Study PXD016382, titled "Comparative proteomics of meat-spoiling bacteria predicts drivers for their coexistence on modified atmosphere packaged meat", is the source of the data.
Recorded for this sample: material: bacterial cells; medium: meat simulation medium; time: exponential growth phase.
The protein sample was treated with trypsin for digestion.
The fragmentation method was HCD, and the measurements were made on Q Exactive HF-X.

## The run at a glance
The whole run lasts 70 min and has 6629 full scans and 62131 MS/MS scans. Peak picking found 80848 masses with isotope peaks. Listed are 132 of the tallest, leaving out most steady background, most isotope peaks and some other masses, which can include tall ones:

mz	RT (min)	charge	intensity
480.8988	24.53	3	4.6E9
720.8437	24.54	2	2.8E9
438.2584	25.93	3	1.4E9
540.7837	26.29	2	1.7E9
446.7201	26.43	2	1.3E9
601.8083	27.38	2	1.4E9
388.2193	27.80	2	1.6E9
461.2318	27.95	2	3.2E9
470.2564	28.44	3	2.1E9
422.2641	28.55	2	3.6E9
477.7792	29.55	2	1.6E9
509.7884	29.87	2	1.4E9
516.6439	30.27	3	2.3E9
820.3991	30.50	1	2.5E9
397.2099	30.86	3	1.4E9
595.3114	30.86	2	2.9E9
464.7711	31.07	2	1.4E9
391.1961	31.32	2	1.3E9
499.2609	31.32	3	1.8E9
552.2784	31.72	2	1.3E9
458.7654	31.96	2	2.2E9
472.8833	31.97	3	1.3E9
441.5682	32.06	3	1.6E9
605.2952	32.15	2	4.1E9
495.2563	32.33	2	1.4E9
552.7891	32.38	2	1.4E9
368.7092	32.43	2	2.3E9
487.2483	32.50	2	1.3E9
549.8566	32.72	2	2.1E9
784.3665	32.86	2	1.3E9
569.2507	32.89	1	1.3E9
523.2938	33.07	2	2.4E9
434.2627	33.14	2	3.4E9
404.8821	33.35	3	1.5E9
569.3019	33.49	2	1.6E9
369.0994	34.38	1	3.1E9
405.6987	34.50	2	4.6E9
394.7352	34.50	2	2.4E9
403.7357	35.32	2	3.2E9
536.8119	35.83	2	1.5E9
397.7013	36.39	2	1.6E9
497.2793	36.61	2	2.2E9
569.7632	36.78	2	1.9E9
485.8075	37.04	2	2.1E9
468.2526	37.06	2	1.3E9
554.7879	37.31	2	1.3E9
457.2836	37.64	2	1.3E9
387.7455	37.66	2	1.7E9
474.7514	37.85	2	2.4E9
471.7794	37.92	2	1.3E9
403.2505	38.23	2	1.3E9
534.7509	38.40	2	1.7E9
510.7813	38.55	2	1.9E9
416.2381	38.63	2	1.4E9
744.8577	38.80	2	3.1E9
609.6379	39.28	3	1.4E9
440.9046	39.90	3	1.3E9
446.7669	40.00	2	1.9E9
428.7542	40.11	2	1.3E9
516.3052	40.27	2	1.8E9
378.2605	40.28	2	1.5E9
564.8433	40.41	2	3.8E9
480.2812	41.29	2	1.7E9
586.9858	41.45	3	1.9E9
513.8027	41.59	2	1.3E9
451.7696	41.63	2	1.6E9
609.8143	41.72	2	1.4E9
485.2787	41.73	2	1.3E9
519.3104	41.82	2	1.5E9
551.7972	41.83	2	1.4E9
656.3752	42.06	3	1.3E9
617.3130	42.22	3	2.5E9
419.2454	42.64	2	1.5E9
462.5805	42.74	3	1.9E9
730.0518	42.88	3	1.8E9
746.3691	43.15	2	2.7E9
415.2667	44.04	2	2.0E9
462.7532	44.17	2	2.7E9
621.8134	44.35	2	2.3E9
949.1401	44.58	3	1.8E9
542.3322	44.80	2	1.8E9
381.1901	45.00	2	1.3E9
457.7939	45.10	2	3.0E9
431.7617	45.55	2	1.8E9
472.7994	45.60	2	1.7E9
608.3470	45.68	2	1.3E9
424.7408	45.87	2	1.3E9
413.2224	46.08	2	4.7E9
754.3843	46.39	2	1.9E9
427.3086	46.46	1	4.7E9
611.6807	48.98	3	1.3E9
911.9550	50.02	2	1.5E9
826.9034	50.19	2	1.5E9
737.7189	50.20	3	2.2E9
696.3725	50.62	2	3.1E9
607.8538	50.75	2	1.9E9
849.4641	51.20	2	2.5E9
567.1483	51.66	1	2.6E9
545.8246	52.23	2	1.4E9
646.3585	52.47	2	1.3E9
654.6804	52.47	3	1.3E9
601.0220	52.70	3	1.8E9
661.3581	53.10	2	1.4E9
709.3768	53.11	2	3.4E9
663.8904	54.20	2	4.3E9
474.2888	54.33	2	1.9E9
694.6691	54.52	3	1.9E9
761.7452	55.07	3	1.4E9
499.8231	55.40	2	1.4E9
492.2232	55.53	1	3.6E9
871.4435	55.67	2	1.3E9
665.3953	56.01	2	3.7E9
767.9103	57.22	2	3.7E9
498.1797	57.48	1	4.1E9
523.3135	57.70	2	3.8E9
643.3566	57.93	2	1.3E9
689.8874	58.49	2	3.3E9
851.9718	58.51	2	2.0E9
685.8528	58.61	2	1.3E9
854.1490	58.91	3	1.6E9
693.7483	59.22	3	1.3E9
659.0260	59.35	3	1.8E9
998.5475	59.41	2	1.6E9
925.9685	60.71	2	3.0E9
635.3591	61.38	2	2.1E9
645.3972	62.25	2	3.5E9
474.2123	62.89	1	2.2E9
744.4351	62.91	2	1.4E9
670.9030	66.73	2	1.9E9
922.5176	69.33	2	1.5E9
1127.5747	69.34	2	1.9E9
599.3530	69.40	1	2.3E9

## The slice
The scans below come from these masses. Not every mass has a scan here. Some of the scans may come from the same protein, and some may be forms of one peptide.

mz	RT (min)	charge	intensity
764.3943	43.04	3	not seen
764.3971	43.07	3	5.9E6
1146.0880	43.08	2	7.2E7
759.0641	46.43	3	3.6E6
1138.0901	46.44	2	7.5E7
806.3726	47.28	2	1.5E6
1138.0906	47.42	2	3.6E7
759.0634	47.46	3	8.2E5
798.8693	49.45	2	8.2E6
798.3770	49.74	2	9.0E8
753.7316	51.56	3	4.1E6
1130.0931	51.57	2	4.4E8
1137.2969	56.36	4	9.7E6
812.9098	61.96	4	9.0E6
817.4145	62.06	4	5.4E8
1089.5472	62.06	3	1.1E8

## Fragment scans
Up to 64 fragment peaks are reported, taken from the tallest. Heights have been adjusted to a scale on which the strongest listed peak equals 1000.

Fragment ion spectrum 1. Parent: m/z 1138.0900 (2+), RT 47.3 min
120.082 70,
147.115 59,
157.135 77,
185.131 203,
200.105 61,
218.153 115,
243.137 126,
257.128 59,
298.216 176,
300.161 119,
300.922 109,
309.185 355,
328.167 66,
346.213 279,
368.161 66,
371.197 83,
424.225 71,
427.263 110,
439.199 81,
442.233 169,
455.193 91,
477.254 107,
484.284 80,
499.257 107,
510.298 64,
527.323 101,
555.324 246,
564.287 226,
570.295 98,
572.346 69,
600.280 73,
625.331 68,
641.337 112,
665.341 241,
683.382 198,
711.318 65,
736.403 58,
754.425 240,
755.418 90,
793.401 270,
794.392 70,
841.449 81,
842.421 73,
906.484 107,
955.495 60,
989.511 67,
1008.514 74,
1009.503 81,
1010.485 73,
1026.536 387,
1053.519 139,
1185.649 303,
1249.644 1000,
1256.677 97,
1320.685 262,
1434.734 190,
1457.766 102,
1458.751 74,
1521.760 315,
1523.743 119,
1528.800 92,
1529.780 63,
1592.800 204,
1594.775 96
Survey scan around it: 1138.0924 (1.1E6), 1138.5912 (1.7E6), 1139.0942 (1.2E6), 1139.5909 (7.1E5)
Peptide candidates: {"AILEGAQASNAPVM[+15.9949]IQTSMGAAK": "confident, 99%"}
Identified fragments:
120.082 70 (?),
147.115 59 (y1),
157.135 77 (a2),
185.131 203 (b2),
200.105 61 (int AQ),
218.153 115 (y2),
243.137 126 (int LE),
257.128 59 (int GAQ),
298.216 176 (b3),
300.161 119 (int LEG),
300.922 109 (?),
309.185 355 (?),
328.167 66 (int GAQA),
346.213 279 (y4),
368.161 66 (?),
371.197 83 (int LEGA),
424.225 71 (?),
427.263 110 (b4),
439.199 81 (?),
442.233 169 (?),
455.193 91 (?),
477.254 107 (y5),
484.284 80 (b5),
499.257 107 (?),
510.298 64 (?),
527.323 101 (a6),
555.324 246 (b6),
564.287 226 (y6),
570.295 98 (?),
572.346 69 (?),
600.280 73 (?),
625.331 68 (y12^2),
641.337 112 (?),
665.341 241 (y7),
683.382 198 (b7),
711.318 65 (?),
736.403 58 (b8-18),
754.425 240 (b8),
755.418 90 (?),
793.401 270 (y8),
794.392 70 (?),
841.449 81 (b9),
842.421 73 (?),
906.484 107 (y9),
955.495 60 (b10),
989.511 67 (?),
1008.514 74 (b11-18),
1009.503 81 (b11-17),
1010.485 73 (?),
1026.536 387 (b11),
1053.519 139 (y10),
1185.649 303 (y12-64),
1249.644 1000 (y12),
1256.677 97 (y13-64),
1320.685 262 (y13),
1434.734 190 (y14),
1457.766 102 (y15-64),
1458.751 74 (?),
1521.760 315 (y15),
1523.743 119 (?),
1528.800 92 (y16-64),
1529.780 63 (?),
1592.800 204 (y16),
1594.775 96 (?)

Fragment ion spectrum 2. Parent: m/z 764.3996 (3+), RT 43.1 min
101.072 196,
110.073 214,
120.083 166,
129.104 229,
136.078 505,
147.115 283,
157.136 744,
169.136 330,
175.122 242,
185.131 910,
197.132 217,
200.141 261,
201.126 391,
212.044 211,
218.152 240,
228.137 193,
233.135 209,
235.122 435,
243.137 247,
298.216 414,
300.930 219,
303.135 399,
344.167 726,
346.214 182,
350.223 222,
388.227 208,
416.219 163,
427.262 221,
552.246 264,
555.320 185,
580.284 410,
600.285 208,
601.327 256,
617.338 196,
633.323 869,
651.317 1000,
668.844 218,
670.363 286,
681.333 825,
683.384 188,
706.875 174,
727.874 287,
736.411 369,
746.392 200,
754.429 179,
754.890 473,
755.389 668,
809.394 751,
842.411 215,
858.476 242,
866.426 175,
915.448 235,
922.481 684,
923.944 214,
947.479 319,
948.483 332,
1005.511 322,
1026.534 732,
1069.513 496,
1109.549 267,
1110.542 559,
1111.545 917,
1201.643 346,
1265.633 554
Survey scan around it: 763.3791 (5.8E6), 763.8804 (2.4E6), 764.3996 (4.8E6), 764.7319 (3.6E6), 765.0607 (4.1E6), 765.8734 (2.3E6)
Compared with scan 1, this peptide measures about 16.01 Da heavier. Recurring here: scan 1's b4, b6, b7, b8, b11, y1, y2 and y4. Shifted by that mass: that scan's y6 to 580.284, y8 to 809.394, y9 to 922.481, y10 to 1069.513, y12 to 1265.633.
Peptide candidates: {"AILEGAQASNAPVM[+15.9949]IQTSM[+15.9949]GAAK": "fairly confident, 90%"}
Identified fragments:
101.072 196 (imm Q),
110.073 214 (?),
120.083 166 (?),
129.104 229 (y1-18),
136.078 505 (?),
147.115 283 (y1),
157.136 744 (a2),
169.136 330 (int PV-28),
175.122 242 (?),
185.131 910 (b2),
197.132 217 (int PV),
200.141 261 (y2-18),
201.126 391 (y2-17),
212.044 211 (?),
218.152 240 (y2),
228.137 193 (?),
233.135 209 (?),
235.122 435 (?),
243.137 247 (int LE),
298.216 414 (b3),
300.930 219 (?),
303.135 399 (?),
344.167 726 (int PVM[+15.9949]),
346.214 182 (y4),
350.223 222 (?),
388.227 208 (?),
416.219 163 (?),
427.262 221 (b4),
552.246 264 (?),
555.320 185 (b6),
580.284 410 (y6),
600.285 208 (?),
601.327 256 (y12-64^2),
617.338 196 (y7-64),
633.323 869 (y12^2),
651.317 1000 (?),
668.844 218 (y13^2),
670.363 286 (?),
681.333 825 (y7),
683.384 188 (b7),
706.875 174 (?),
727.874 287 (?),
736.411 369 (b8-18),
746.392 200 (?),
754.429 179 (b8),
754.890 473 (?),
755.389 668 (?),
809.394 751 (y8),
842.411 215 (?),
858.476 242 (y9-64),
866.426 175 (?),
915.448 235 (?),
922.481 684 (y9),
923.944 214 (?),
947.479 319 (?),
948.483 332 (?),
1005.511 322 (y10-64),
1026.534 732 (b11),
1069.513 496 (y10),
1109.549 267 (?),
1110.542 559 (?),
1111.545 917 (?),
1201.643 346 (y12-64),
1265.633 554 (y12)

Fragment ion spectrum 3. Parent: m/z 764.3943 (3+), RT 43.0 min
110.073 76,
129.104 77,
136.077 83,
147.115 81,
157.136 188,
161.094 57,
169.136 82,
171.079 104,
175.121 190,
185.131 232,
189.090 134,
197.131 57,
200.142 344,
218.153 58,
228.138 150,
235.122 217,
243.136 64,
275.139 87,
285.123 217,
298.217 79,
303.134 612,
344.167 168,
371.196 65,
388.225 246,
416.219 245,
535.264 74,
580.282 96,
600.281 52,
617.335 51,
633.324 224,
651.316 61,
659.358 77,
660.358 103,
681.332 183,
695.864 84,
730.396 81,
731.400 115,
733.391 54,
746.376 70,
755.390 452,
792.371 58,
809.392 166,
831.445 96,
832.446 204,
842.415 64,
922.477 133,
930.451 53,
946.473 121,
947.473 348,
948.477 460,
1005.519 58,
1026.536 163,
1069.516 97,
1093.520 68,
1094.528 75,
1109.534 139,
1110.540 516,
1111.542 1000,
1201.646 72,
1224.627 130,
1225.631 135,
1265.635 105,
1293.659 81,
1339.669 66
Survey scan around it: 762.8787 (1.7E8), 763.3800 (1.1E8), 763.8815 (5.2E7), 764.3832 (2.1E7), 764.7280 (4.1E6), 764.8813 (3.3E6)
Same precursor as scan 2 and at about the same time. Shared peaks include scan 2's y2, y6, y7, y8, y9, y10, y12 and y12^2.
Peptide candidates: {"AILEGAQASNAPVM[+15.9949]IQTSM[+15.9949]GAAK": "confident, 99%"}
Identified fragments:
110.073 76 (?),
129.104 77 (y1-18),
136.077 83 (?),
147.115 81 (y1),
157.136 188 (a2),
161.094 57 (?),
169.136 82 (?),
171.079 104 (?),
175.121 190 (?),
185.131 232 (b2),
189.090 134 (?),
197.131 57 (?),
200.142 344 (y2-18),
218.153 58 (y2),
228.138 150 (?),
235.122 217 (?),
243.136 64 (?),
275.139 87 (?),
285.123 217 (?),
298.217 79 (b3),
303.134 612 (?),
344.167 168 (int PVM[+15.9949]),
371.196 65 (int LEGA),
388.225 246 (?),
416.219 245 (?),
535.264 74 (y10^2),
580.282 96 (y6),
600.281 52 (?),
617.335 51 (y7-64),
633.324 224 (y12^2),
651.316 61 (?),
659.358 77 (?),
660.358 103 (?),
681.332 183 (y7),
695.864 84 (?),
730.396 81 (?),
731.400 115 (?),
733.391 54 (?),
746.376 70 (?),
755.390 452 (?),
792.371 58 (y8-17),
809.392 166 (y8),
831.445 96 (?),
832.446 204 (?),
842.415 64 (?),
922.477 133 (y9),
930.451 53 (?),
946.473 121 (?),
947.473 348 (?),
948.477 460 (?),
1005.519 58 (y10-64),
1026.536 163 (b11),
1069.516 97 (y10),
1093.520 68 (?),
1094.528 75 (?),
1109.534 139 (?),
1110.540 516 (?),
1111.542 1000 (?),
1201.646 72 (y12-64),
1224.627 130 (?),
1225.631 135 (?),
1265.635 105 (y12),
1293.659 81 (?),
1339.669 66 (?)

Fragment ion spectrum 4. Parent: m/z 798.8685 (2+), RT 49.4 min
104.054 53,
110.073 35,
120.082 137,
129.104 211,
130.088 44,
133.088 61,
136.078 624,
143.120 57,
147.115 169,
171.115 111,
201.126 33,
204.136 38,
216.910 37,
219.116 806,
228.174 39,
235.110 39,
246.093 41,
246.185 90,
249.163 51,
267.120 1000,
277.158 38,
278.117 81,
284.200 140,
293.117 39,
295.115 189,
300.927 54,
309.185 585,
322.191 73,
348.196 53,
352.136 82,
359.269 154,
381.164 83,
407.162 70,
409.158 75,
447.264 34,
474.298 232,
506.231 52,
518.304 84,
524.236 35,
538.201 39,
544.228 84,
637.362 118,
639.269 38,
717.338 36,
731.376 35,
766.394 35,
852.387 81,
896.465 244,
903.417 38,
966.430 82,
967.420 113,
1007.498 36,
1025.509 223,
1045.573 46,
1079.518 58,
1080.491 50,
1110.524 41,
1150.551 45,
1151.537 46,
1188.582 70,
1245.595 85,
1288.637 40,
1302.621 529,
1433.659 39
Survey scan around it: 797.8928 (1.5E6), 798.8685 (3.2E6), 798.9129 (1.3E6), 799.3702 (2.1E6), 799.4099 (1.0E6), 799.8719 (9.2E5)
Peptide candidates: {"YMGGYEVC[+57.0215]YN[+0.9840]LVK": "confident, 99%"}
Identified fragments:
104.054 53 (imm M),
110.073 35 (?),
120.082 137 (?),
129.104 211 (y1-18),
130.088 44 (y1-17),
133.088 61 (?),
136.078 624 (imm Y),
143.120 57 (?),
147.115 169 (y1),
171.115 111 (?),
201.126 33 (?),
204.136 38 (?),
216.910 37 (?),
219.116 806 (?),
228.174 39 (y2-18),
235.110 39 (?),
246.093 41 (int MGG),
246.185 90 (y2),
249.163 51 (?),
267.120 1000 (a2),
277.158 38 (?),
278.117 81 (int GGY),
284.200 140 (?),
293.117 39 (int YE),
295.115 189 (b2),
300.927 54 (?),
309.185 585 (?),
322.191 73 (?),
348.196 53 (?),
352.136 82 (b3),
359.269 154 (y3),
381.164 83 (a4),
407.162 70 (int GGYE),
409.158 75 (b4),
447.264 34 (?),
474.298 232 (y4),
506.231 52 (?),
518.304 84 (?),
524.236 35 (?),
538.201 39 (int VC[+57.0215]YN[+0.9840]),
544.228 84 (?),
637.362 118 (y5),
639.269 38 (?),
717.338 36 (y12^2),
731.376 35 (?),
766.394 35 (?),
852.387 81 (?),
896.465 244 (y7),
903.417 38 (?),
966.430 82 (?),
967.420 113 (?),
1007.498 36 (y8-18),
1025.509 223 (y8),
1045.573 46 (?),
1079.518 58 (?),
1080.491 50 (?),
1110.524 41 (?),
1150.551 45 (?),
1151.537 46 (?),
1188.582 70 (y9),
1245.595 85 (y10),
1288.637 40 (?),
1302.621 529 (y11),
1433.659 39 (y12)

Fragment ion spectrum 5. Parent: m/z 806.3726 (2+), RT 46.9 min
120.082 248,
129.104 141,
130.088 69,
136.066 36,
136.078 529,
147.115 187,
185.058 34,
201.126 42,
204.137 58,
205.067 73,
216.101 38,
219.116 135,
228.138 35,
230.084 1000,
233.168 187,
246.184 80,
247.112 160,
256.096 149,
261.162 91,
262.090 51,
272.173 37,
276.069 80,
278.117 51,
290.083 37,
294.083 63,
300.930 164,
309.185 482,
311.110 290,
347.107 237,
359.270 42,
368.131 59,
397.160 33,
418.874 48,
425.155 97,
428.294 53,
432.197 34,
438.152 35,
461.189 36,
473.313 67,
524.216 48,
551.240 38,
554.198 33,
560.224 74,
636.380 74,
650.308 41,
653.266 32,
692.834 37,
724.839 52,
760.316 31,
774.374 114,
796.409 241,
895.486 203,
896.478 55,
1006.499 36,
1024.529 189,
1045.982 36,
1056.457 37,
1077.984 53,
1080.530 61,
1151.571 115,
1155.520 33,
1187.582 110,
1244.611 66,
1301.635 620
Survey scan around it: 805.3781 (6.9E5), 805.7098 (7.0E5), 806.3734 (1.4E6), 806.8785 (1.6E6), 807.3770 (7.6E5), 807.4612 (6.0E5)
Compared with scan 4, this peptide measures about 15.01 Da heavier. The peaks in common include scan 4's y1, y2 and y3. Moved by the same mass, divided by the ion's charge: scan 4's y12^2 to 724.839.
Peptide candidates: {"YM[+15.9949]GGYEVC[+57.0215]YNLVK": "confident, 99%"}
Identified fragments:
120.082 248 (?),
129.104 141 (y1-18),
130.088 69 (y1-17),
136.066 36 (?),
136.078 529 (imm Y),
147.115 187 (y1),
185.058 34 (?),
201.126 42 (?),
204.137 58 (?),
205.067 73 (?),
216.101 38 (?),
219.116 135 (?),
228.138 35 (?),
230.084 1000 (?),
233.168 187 (?),
246.184 80 (y2),
247.112 160 (b2-64),
256.096 149 (?),
261.162 91 (?),
262.090 51 (int M[+15.9949]GG),
272.173 37 (?),
276.069 80 (?),
278.117 51 (int GGY),
290.083 37 (?),
294.083 63 (?),
300.930 164 (?),
309.185 482 (?),
311.110 290 (b2),
347.107 237 (?),
359.270 42 (y3),
368.131 59 (b3),
397.160 33 (a4),
418.874 48 (?),
425.155 97 (b4),
428.294 53 (?),
432.197 34 (?),
438.152 35 (int C[+57.0215]YN),
461.189 36 (?),
473.313 67 (y4),
524.216 48 (b5-64),
551.240 38 (?),
554.198 33 (?),
560.224 74 (?),
636.380 74 (y5),
650.308 41 (?),
653.266 32 (b6-64),
692.834 37 (?),
724.839 52 (y12^2),
760.316 31 (?),
774.374 114 (parent-64^2),
796.409 241 (y6),
895.486 203 (y7),
896.478 55 (?),
1006.499 36 (?),
1024.529 189 (y8),
1045.982 36 (?),
1056.457 37 (?),
1077.984 53 (?),
1080.530 61 (?),
1151.571 115 (?),
1155.520 33 (?),
1187.582 110 (y9),
1244.611 66 (y10),
1301.635 620 (y11)

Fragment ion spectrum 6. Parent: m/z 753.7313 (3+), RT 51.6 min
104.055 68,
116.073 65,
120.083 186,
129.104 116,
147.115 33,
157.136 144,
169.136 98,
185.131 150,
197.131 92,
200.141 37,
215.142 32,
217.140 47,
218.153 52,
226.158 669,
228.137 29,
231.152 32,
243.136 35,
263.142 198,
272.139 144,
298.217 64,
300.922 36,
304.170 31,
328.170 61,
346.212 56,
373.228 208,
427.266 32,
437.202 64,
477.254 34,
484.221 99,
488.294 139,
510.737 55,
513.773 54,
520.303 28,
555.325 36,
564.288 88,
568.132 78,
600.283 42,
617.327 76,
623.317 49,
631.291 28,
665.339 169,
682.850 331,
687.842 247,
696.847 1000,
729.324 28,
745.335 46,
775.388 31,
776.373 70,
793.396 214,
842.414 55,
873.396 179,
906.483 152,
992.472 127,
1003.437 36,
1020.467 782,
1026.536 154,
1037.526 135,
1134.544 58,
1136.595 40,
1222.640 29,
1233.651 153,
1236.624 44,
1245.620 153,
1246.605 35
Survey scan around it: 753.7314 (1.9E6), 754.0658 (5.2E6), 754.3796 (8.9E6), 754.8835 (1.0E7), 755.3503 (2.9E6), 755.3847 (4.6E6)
Compared with scan 1, the neutral mass is about 15.99 Da lighter. The peaks in common include scan 1's y1, y2, y4, y5, y6, y7, y8 and y9. Shifted by that mass, divided by the ion's charge: scan 1's y10 to 1037.526, y12 to 1233.651, y12^2 to 617.327.
Peptide candidates: {"AILEGAQASNAPVMIQTSMGAAK": "confident, 99%"}
Identified fragments:
104.055 68 (imm M),
116.073 65 (?),
120.083 186 (?),
129.104 116 (y1-18),
147.115 33 (y1),
157.136 144 (a2),
169.136 98 (?),
185.131 150 (b2),
197.131 92 (?),
200.141 37 (y2-18),
215.142 32 (?),
217.140 47 (?),
218.153 52 (y2),
226.158 669 (?),
228.137 29 (?),
231.152 32 (?),
243.136 35 (?),
263.142 198 (?),
272.139 144 (?),
298.217 64 (b3),
300.922 36 (?),
304.170 31 (?),
328.170 61 (?),
346.212 56 (y4),
373.228 208 (?),
427.266 32 (b4),
437.202 64 (?),
477.254 34 (y5),
484.221 99 (?),
488.294 139 (?),
510.737 55 (?),
513.773 54 (?),
520.303 28 (?),
555.325 36 (b6),
564.288 88 (y6),
568.132 78 (?),
600.283 42 (?),
617.327 76 (y12^2),
623.317 49 (?),
631.291 28 (?),
665.339 169 (y7),
682.850 331 (?),
687.842 247 (?),
696.847 1000 (?),
729.324 28 (?),
745.335 46 (?),
775.388 31 (y8-18),
776.373 70 (y8-17),
793.396 214 (y8),
842.414 55 (?),
873.396 179 (?),
906.483 152 (y9),
992.472 127 (?),
1003.437 36 (?),
1020.467 782 (?),
1026.536 154 (b11),
1037.526 135 (y10),
1134.544 58 (?),
1136.595 40 (y11),
1222.640 29 (?),
1233.651 153 (y12),
1236.624 44 (?),
1245.620 153 (?),
1246.605 35 (?)

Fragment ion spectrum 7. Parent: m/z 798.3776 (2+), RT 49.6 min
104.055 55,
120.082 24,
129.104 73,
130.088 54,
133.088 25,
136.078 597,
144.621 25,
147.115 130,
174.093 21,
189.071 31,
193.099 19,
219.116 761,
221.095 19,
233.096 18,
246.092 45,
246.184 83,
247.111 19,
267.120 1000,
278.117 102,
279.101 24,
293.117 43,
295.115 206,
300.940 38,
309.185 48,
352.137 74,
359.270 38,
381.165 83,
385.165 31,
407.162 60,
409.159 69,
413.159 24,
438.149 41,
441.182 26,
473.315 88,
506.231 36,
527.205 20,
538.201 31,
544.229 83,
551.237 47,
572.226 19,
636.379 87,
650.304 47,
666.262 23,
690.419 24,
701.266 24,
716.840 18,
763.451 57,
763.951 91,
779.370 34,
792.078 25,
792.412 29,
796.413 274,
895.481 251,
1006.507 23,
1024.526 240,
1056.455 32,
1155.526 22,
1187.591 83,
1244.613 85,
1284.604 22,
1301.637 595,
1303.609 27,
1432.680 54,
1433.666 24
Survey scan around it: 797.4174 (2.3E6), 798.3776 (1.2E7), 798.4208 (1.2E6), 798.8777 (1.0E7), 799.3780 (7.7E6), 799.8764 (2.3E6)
Against scan 4, the neutral mass is about 0.98 Da lighter. The peaks in common include scan 4's b2, b3, b4, y1, y2 and y3. Shifted by that mass: scan 4's y4 to 473.315, y5 to 636.379, y7 to 895.481, y8 to 1024.526, y9 to 1187.591.
Peptide candidates: {"YMGGYEVC[+57.0215]YNLVK": "confident, 99%"}
Identified fragments:
104.055 55 (imm M),
120.082 24 (?),
129.104 73 (y1-18),
130.088 54 (y1-17),
133.088 25 (?),
136.078 597 (imm Y),
144.621 25 (?),
147.115 130 (y1),
174.093 21 (?),
189.071 31 (int MG),
193.099 19 (int GY-28),
219.116 761 (?),
221.095 19 (int GY),
233.096 18 (?),
246.092 45 (int MGG),
246.184 83 (y2),
247.111 19 (?),
267.120 1000 (a2),
278.117 102 (int YN),
279.101 24 (?),
293.117 43 (int YE),
295.115 206 (b2),
300.940 38 (?),
309.185 48 (?),
352.137 74 (b3),
359.270 38 (y3),
381.165 83 (a4),
385.165 31 (?),
407.162 60 (int GGYE),
409.159 69 (b4),
413.159 24 (?),
438.149 41 (int C[+57.0215]YN),
441.182 26 (?),
473.315 88 (y4),
506.231 36 (?),
527.205 20 (?),
538.201 31 (?),
544.229 83 (a5),
551.237 47 (int C[+57.0215]YNL),
572.226 19 (b5),
636.379 87 (y5),
650.304 47 (?),
666.262 23 (?),
690.419 24 (?),
701.266 24 (b6),
716.840 18 (y12^2),
763.451 57 (?),
763.951 91 (?),
779.370 34 (?),
792.078 25 (?),
792.412 29 (?),
796.413 274 (y6),
895.481 251 (y7),
1006.507 23 (y8-18),
1024.526 240 (y8),
1056.455 32 (?),
1155.526 22 (?),
1187.591 83 (y9),
1244.613 85 (y10),
1284.604 22 (y11-17),
1301.637 595 (y11),
1303.609 27 (?),
1432.680 54 (y12),
1433.666 24 (?)

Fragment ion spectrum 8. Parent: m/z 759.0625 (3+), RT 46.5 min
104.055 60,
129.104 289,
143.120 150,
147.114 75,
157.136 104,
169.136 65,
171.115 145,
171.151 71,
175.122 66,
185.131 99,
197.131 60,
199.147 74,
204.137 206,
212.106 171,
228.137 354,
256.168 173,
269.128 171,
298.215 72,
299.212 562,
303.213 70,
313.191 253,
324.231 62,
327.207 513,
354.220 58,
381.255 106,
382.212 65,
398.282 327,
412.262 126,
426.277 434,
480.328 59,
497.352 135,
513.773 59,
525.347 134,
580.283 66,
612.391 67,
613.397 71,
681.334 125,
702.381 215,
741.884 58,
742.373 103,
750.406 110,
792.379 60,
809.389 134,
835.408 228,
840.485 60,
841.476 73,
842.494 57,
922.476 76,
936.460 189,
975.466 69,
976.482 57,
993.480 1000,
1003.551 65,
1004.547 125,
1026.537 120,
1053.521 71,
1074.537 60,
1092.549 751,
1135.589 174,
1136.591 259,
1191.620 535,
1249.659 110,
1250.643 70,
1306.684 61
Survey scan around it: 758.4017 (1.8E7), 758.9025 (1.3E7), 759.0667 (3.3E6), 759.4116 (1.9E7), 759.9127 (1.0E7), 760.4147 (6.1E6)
The same neutral mass as scan 1, in a different charge state. A modification may sit on another residue here, which would move the fragments between the two sites. Shared peaks include scan 1's b2, b3, b11, y1, y10 and y12.
Peptide candidates: {"AILEGAQASNAPVMIQTSM[+15.9949]GAAK": "fairly confident, 90%"}
Identified fragments:
104.055 60 (imm M),
129.104 289 (y1-18),
143.120 150 (?),
147.114 75 (y1),
157.136 104 (a2),
169.136 65 (?),
171.115 145 (?),
171.151 71 (?),
175.122 66 (?),
185.131 99 (b2),
197.131 60 (?),
199.147 74 (?),
204.137 206 (?),
212.106 171 (?),
228.137 354 (?),
256.168 173 (?),
269.128 171 (?),
298.215 72 (b3),
299.212 562 (?),
303.213 70 (?),
313.191 253 (?),
324.231 62 (?),
327.207 513 (?),
354.220 58 (?),
381.255 106 (?),
382.212 65 (?),
398.282 327 (?),
412.262 126 (?),
426.277 434 (?),
480.328 59 (?),
497.352 135 (?),
513.773 59 (?),
525.347 134 (?),
580.283 66 (y6),
612.391 67 (?),
613.397 71 (?),
681.334 125 (y7),
702.381 215 (?),
741.884 58 (?),
742.373 103 (?),
750.406 110 (?),
792.379 60 (y8-17),
809.389 134 (y8),
835.408 228 (?),
840.485 60 (?),
841.476 73 (?),
842.494 57 (?),
922.476 76 (y9),
936.460 189 (?),
975.466 69 (?),
976.482 57 (?),
993.480 1000 (?),
1003.551 65 (?),
1004.547 125 (?),
1026.537 120 (b11),
1053.521 71 (y10),
1074.537 60 (?),
1092.549 751 (?),
1135.589 174 (?),
1136.591 259 (?),
1191.620 535 (?),
1249.659 110 (y12),
1250.643 70 (?),
1306.684 61 (?)

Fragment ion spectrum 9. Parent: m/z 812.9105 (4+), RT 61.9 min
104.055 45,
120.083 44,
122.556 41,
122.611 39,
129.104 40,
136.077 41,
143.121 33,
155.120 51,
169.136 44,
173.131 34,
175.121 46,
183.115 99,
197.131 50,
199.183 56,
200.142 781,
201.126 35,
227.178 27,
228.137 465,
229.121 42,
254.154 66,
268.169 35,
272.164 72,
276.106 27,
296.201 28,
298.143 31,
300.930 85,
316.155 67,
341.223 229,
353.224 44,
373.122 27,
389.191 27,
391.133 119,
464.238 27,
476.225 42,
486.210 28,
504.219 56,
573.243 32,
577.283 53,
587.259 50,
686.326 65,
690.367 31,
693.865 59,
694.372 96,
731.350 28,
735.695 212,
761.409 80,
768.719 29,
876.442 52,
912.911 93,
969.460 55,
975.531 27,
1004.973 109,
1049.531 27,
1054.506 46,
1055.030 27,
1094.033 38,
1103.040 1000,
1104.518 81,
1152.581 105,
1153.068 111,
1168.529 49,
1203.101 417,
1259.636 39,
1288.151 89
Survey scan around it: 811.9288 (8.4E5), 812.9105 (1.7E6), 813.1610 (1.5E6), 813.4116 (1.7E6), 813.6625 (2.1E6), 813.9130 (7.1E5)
Peptide candidates: {"NLIDSMGITVPVALHLD[-18.0106]HGDYEDALEC[+57.0215]IR": "tentative, 40%", "NLIDSMGITVPVALHLDHGD[-18.0106]YEDALEC[+57.0215]IR": "tentative, 40%", "NLIDSMGITVPVALHLDHGDYE[-18.0106]DALEC[+57.0215]IR": "doubtful, 5%", "other": "doubtful, 15%"}
The peaks do not settle the modification site.
Identified fragments, assuming the first:
104.055 45 (imm M),
120.083 44 (?),
122.556 41 (?),
122.611 39 (?),
129.104 40 (?),
136.077 41 (imm Y),
143.121 33 (?),
155.120 51 (?),
169.136 44 (int VP-28),
173.131 34 (int TV-28),
175.121 46 (y1),
183.115 99 (int TV-18),
197.131 50 (int VP),
199.183 56 (int LI-28),
200.142 781 (a2),
201.126 35 (int TV),
227.178 27 (int LI),
228.137 465 (b2),
229.121 42 (int ID),
254.154 66 (int GIT-18),
268.169 35 (int PVA),
272.164 72 (int GIT),
276.106 27 (int SMG),
296.201 28 (int VPV),
298.143 31 (int IDS-18),
300.930 85 (?),
316.155 67 (int IDS),
341.223 229 (b3),
353.224 44 (?),
373.122 27 (?),
389.191 27 (int SMGI),
391.133 119 (int DSMG),
464.238 27 (?),
476.225 42 (?),
486.210 28 (?),
504.219 56 (?),
573.243 32 (?),
577.283 53 (y4),
587.259 50 (?),
686.326 65 (?),
690.367 31 (y5),
693.865 59 (?),
694.372 96 (b20^3),
731.350 28 (b7),
735.695 212 (y19^3),
761.409 80 (y6),
768.719 29 (y20^3),
876.442 52 (y7),
912.911 93 (y15^2),
969.460 55 (y16^2),
975.531 27 (?),
1004.973 109 (y17^2),
1049.531 27 (?),
1054.506 46 (y18^2),
1055.030 27 (?),
1094.033 38 (y19-18^2),
1103.040 1000 (y19^2),
1104.518 81 (?),
1152.581 105 (y20^2),
1153.068 111 (?),
1168.529 49 (?),
1203.101 417 (y21^2),
1259.636 39 (y22^2),
1288.151 89 (y23^2)

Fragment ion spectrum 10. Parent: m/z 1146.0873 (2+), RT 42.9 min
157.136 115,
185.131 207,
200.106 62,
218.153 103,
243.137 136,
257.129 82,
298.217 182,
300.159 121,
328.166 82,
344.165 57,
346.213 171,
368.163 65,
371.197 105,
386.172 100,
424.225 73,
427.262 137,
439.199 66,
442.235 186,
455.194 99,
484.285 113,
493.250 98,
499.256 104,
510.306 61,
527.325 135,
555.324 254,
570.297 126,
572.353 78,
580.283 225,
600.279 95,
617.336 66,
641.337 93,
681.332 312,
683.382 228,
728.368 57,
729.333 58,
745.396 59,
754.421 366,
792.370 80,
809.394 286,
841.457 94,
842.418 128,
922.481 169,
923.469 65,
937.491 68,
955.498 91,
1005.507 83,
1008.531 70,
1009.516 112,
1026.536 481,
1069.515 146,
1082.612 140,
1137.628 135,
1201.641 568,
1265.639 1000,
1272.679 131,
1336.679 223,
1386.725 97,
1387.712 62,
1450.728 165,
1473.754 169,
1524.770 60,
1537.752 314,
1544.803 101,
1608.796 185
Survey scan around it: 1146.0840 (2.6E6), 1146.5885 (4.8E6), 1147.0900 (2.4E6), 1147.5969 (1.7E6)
The same neutral mass as scan 3, in a different charge state and at about the same time. The peaks in common include that scan's b11, y2, y6, y7, y8, y9, y10 and y12.
Peptide candidates: {"AILEGAQASNAPVM[+15.9949]IQTSM[+15.9949]GAAK": "confident, 99%"}
Identified fragments:
157.136 115 (a2),
185.131 207 (b2),
200.106 62 (int AQ),
218.153 103 (y2),
243.137 136 (int LE),
257.129 82 (int GAQ),
298.217 182 (b3),
300.159 121 (int LEG),
328.166 82 (int GAQA),
344.165 57 (?),
346.213 171 (y4),
368.163 65 (?),
371.197 105 (int LEGA),
386.172 100 (int EGAQ),
424.225 73 (?),
427.262 137 (b4),
439.199 66 (?),
442.235 186 (?),
455.194 99 (?),
484.285 113 (b5),
493.250 98 (y5),
499.256 104 (?),
510.306 61 (?),
527.325 135 (a6),
555.324 254 (b6),
570.297 126 (?),
572.353 78 (?),
580.283 225 (y6),
600.279 95 (?),
617.336 66 (y7-64),
641.337 93 (?),
681.332 312 (y7),
683.382 228 (b7),
728.368 57 (?),
729.333 58 (?),
745.396 59 (y8-64),
754.421 366 (b8),
792.370 80 (y8-17),
809.394 286 (y8),
841.457 94 (b9),
842.418 128 (?),
922.481 169 (y9),
923.469 65 (?),
937.491 68 (b10-18),
955.498 91 (b10),
1005.507 83 (?),
1008.531 70 (b11-18),
1009.516 112 (b11-17),
1026.536 481 (b11),
1069.515 146 (y10),
1082.612 140 (?),
1137.628 135 (?),
1201.641 568 (y12-64),
1265.639 1000 (y12),
1272.679 131 (y13-64),
1336.679 223 (y13),
1386.725 97 (y14-64),
1387.712 62 (?),
1450.728 165 (y14),
1473.754 169 (y15-64),
1524.770 60 (?),
1537.752 314 (y15),
1544.803 101 (y16-64),
1608.796 185 (y16)

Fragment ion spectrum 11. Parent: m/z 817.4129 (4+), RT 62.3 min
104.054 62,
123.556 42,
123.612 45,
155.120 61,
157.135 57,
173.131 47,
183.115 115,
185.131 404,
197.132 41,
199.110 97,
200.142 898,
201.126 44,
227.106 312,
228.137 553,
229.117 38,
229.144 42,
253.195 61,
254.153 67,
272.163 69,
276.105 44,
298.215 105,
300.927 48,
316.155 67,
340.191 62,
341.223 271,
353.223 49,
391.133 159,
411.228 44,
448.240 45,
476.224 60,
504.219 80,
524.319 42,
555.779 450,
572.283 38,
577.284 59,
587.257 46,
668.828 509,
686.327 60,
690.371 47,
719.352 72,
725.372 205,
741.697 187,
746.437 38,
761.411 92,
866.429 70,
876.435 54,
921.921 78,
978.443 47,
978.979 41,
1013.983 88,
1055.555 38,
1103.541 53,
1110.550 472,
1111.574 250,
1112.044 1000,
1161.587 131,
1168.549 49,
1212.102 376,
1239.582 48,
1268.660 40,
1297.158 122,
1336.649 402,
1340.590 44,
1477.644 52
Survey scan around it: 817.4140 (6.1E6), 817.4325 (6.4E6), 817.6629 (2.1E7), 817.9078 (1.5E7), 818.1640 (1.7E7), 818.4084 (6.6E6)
Peptide candidates: {"NLIDSMGITVPVALHLDHGDYEDALEC[+57.0215]IR": "confident, 99%"}
Identified fragments:
104.054 62 (imm M),
123.556 42 (?),
123.612 45 (?),
155.120 61 (?),
157.135 57 (int AL-28),
173.131 47 (int TV-28),
183.115 115 (int TV-18),
185.131 404 (int AL),
197.132 41 (int VP),
199.110 97 (?),
200.142 898 (a2),
201.126 44 (int TV),
227.106 312 (?),
228.137 553 (b2),
229.117 38 (?),
229.144 42 (?),
253.195 61 (?),
254.153 67 (int GIT-18),
272.163 69 (int GIT),
276.105 44 (int SMG),
298.215 105 (?),
300.927 48 (?),
316.155 67 (int IDS),
340.191 62 (?),
341.223 271 (b3),
353.223 49 (?),
391.133 159 (int DSMG),
411.228 44 (?),
448.240 45 (y3),
476.224 60 (?),
504.219 80 (?),
524.319 42 (?),
555.779 450 (?),
572.283 38 (?),
577.284 59 (y4),
587.257 46 (?),
668.828 509 (?),
686.327 60 (?),
690.371 47 (y5),
719.352 72 (?),
725.372 205 (?),
741.697 187 (y19^3),
746.437 38 (?),
761.411 92 (y6),
866.429 70 (?),
876.435 54 (y7),
921.921 78 (y15^2),
978.443 47 (?),
978.979 41 (?),
1013.983 88 (y17^2),
1055.555 38 (?),
1103.541 53 (?),
1110.550 472 (?),
1111.574 250 (?),
1112.044 1000 (y19^2),
1161.587 131 (y20^2),
1168.549 49 (y9),
1212.102 376 (y21^2),
1239.582 48 (?),
1268.660 40 (?),
1297.158 122 (y23^2),
1336.649 402 (?),
1340.590 44 (y11),
1477.644 52 (?)

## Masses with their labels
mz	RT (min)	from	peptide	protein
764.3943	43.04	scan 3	AILEGAQASNAPVM[+15.9949]IQTSM[+15.9949]GAAK	Class II fructose-bisphosphate aldolase (A0AAW9KCY8)
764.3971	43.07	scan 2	AILEGAQASNAPVM[+15.9949]IQTSM[+15.9949]GAAK	Class II fructose-bisphosphate aldolase (A0AAW9KCY8)
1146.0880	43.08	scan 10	AILEGAQASNAPVM[+15.9949]IQTSM[+15.9949]GAAK	Class II fructose-bisphosphate aldolase (A0AAW9KCY8)
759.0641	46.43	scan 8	AILEGAQASNAPVMIQTSM[+15.9949]GAAK	Class II fructose-bisphosphate aldolase (A0AAW9KCY8)
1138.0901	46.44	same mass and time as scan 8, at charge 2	AILEGAQASNAPVMIQTSM[+15.9949]GAAK	Class II fructose-bisphosphate aldolase (A0AAW9KCY8)
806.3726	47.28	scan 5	YM[+15.9949]GGYEVC[+57.0215]YNLVK	Class II fructose-bisphosphate aldolase (A0AAW9KCY8)
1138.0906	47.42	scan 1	AILEGAQASNAPVM[+15.9949]IQTSMGAAK	Class II fructose-bisphosphate aldolase (A0AAW9KCY8)
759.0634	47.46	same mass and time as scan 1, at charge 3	AILEGAQASNAPVM[+15.9949]IQTSMGAAK	Class II fructose-bisphosphate aldolase (A0AAW9KCY8)
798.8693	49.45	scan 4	YMGGYEVC[+57.0215]YN[+0.9840]LVK	Class II fructose-bisphosphate aldolase (A0AAW9KCY8)
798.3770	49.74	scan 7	YMGGYEVC[+57.0215]YNLVK	Class II fructose-bisphosphate aldolase (A0AAW9KCY8)
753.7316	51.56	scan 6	AILEGAQASNAPVMIQTSMGAAK	Class II fructose-bisphosphate aldolase (A0AAW9KCY8)
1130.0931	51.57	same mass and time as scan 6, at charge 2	AILEGAQASNAPVMIQTSMGAAK	Class II fructose-bisphosphate aldolase (A0AAW9KCY8)
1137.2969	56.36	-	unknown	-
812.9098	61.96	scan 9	NLIDSMGITVPVALHLD[-18.0106]HGDYEDALEC[+57.0215]IR (site uncertain)	Class II fructose-bisphosphate aldolase (A0AAW9KCY8)
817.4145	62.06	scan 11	NLIDSMGITVPVALHLDHGDYEDALEC[+57.0215]IR	Class II fructose-bisphosphate aldolase (A0AAW9KCY8)
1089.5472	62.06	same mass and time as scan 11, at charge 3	NLIDSMGITVPVALHLDHGDYEDALEC[+57.0215]IR	Class II fructose-bisphosphate aldolase (A0AAW9KCY8)

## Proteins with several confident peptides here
- Scans 1, 2, 3, 4, 5, 6, 7, 8, 9, 10 and 11: 3 peptides of Class II fructose-bisphosphate aldolase (RAK27_14945, A0AAW9KCY8). These scans cover residues 33-97 of its 288 residues.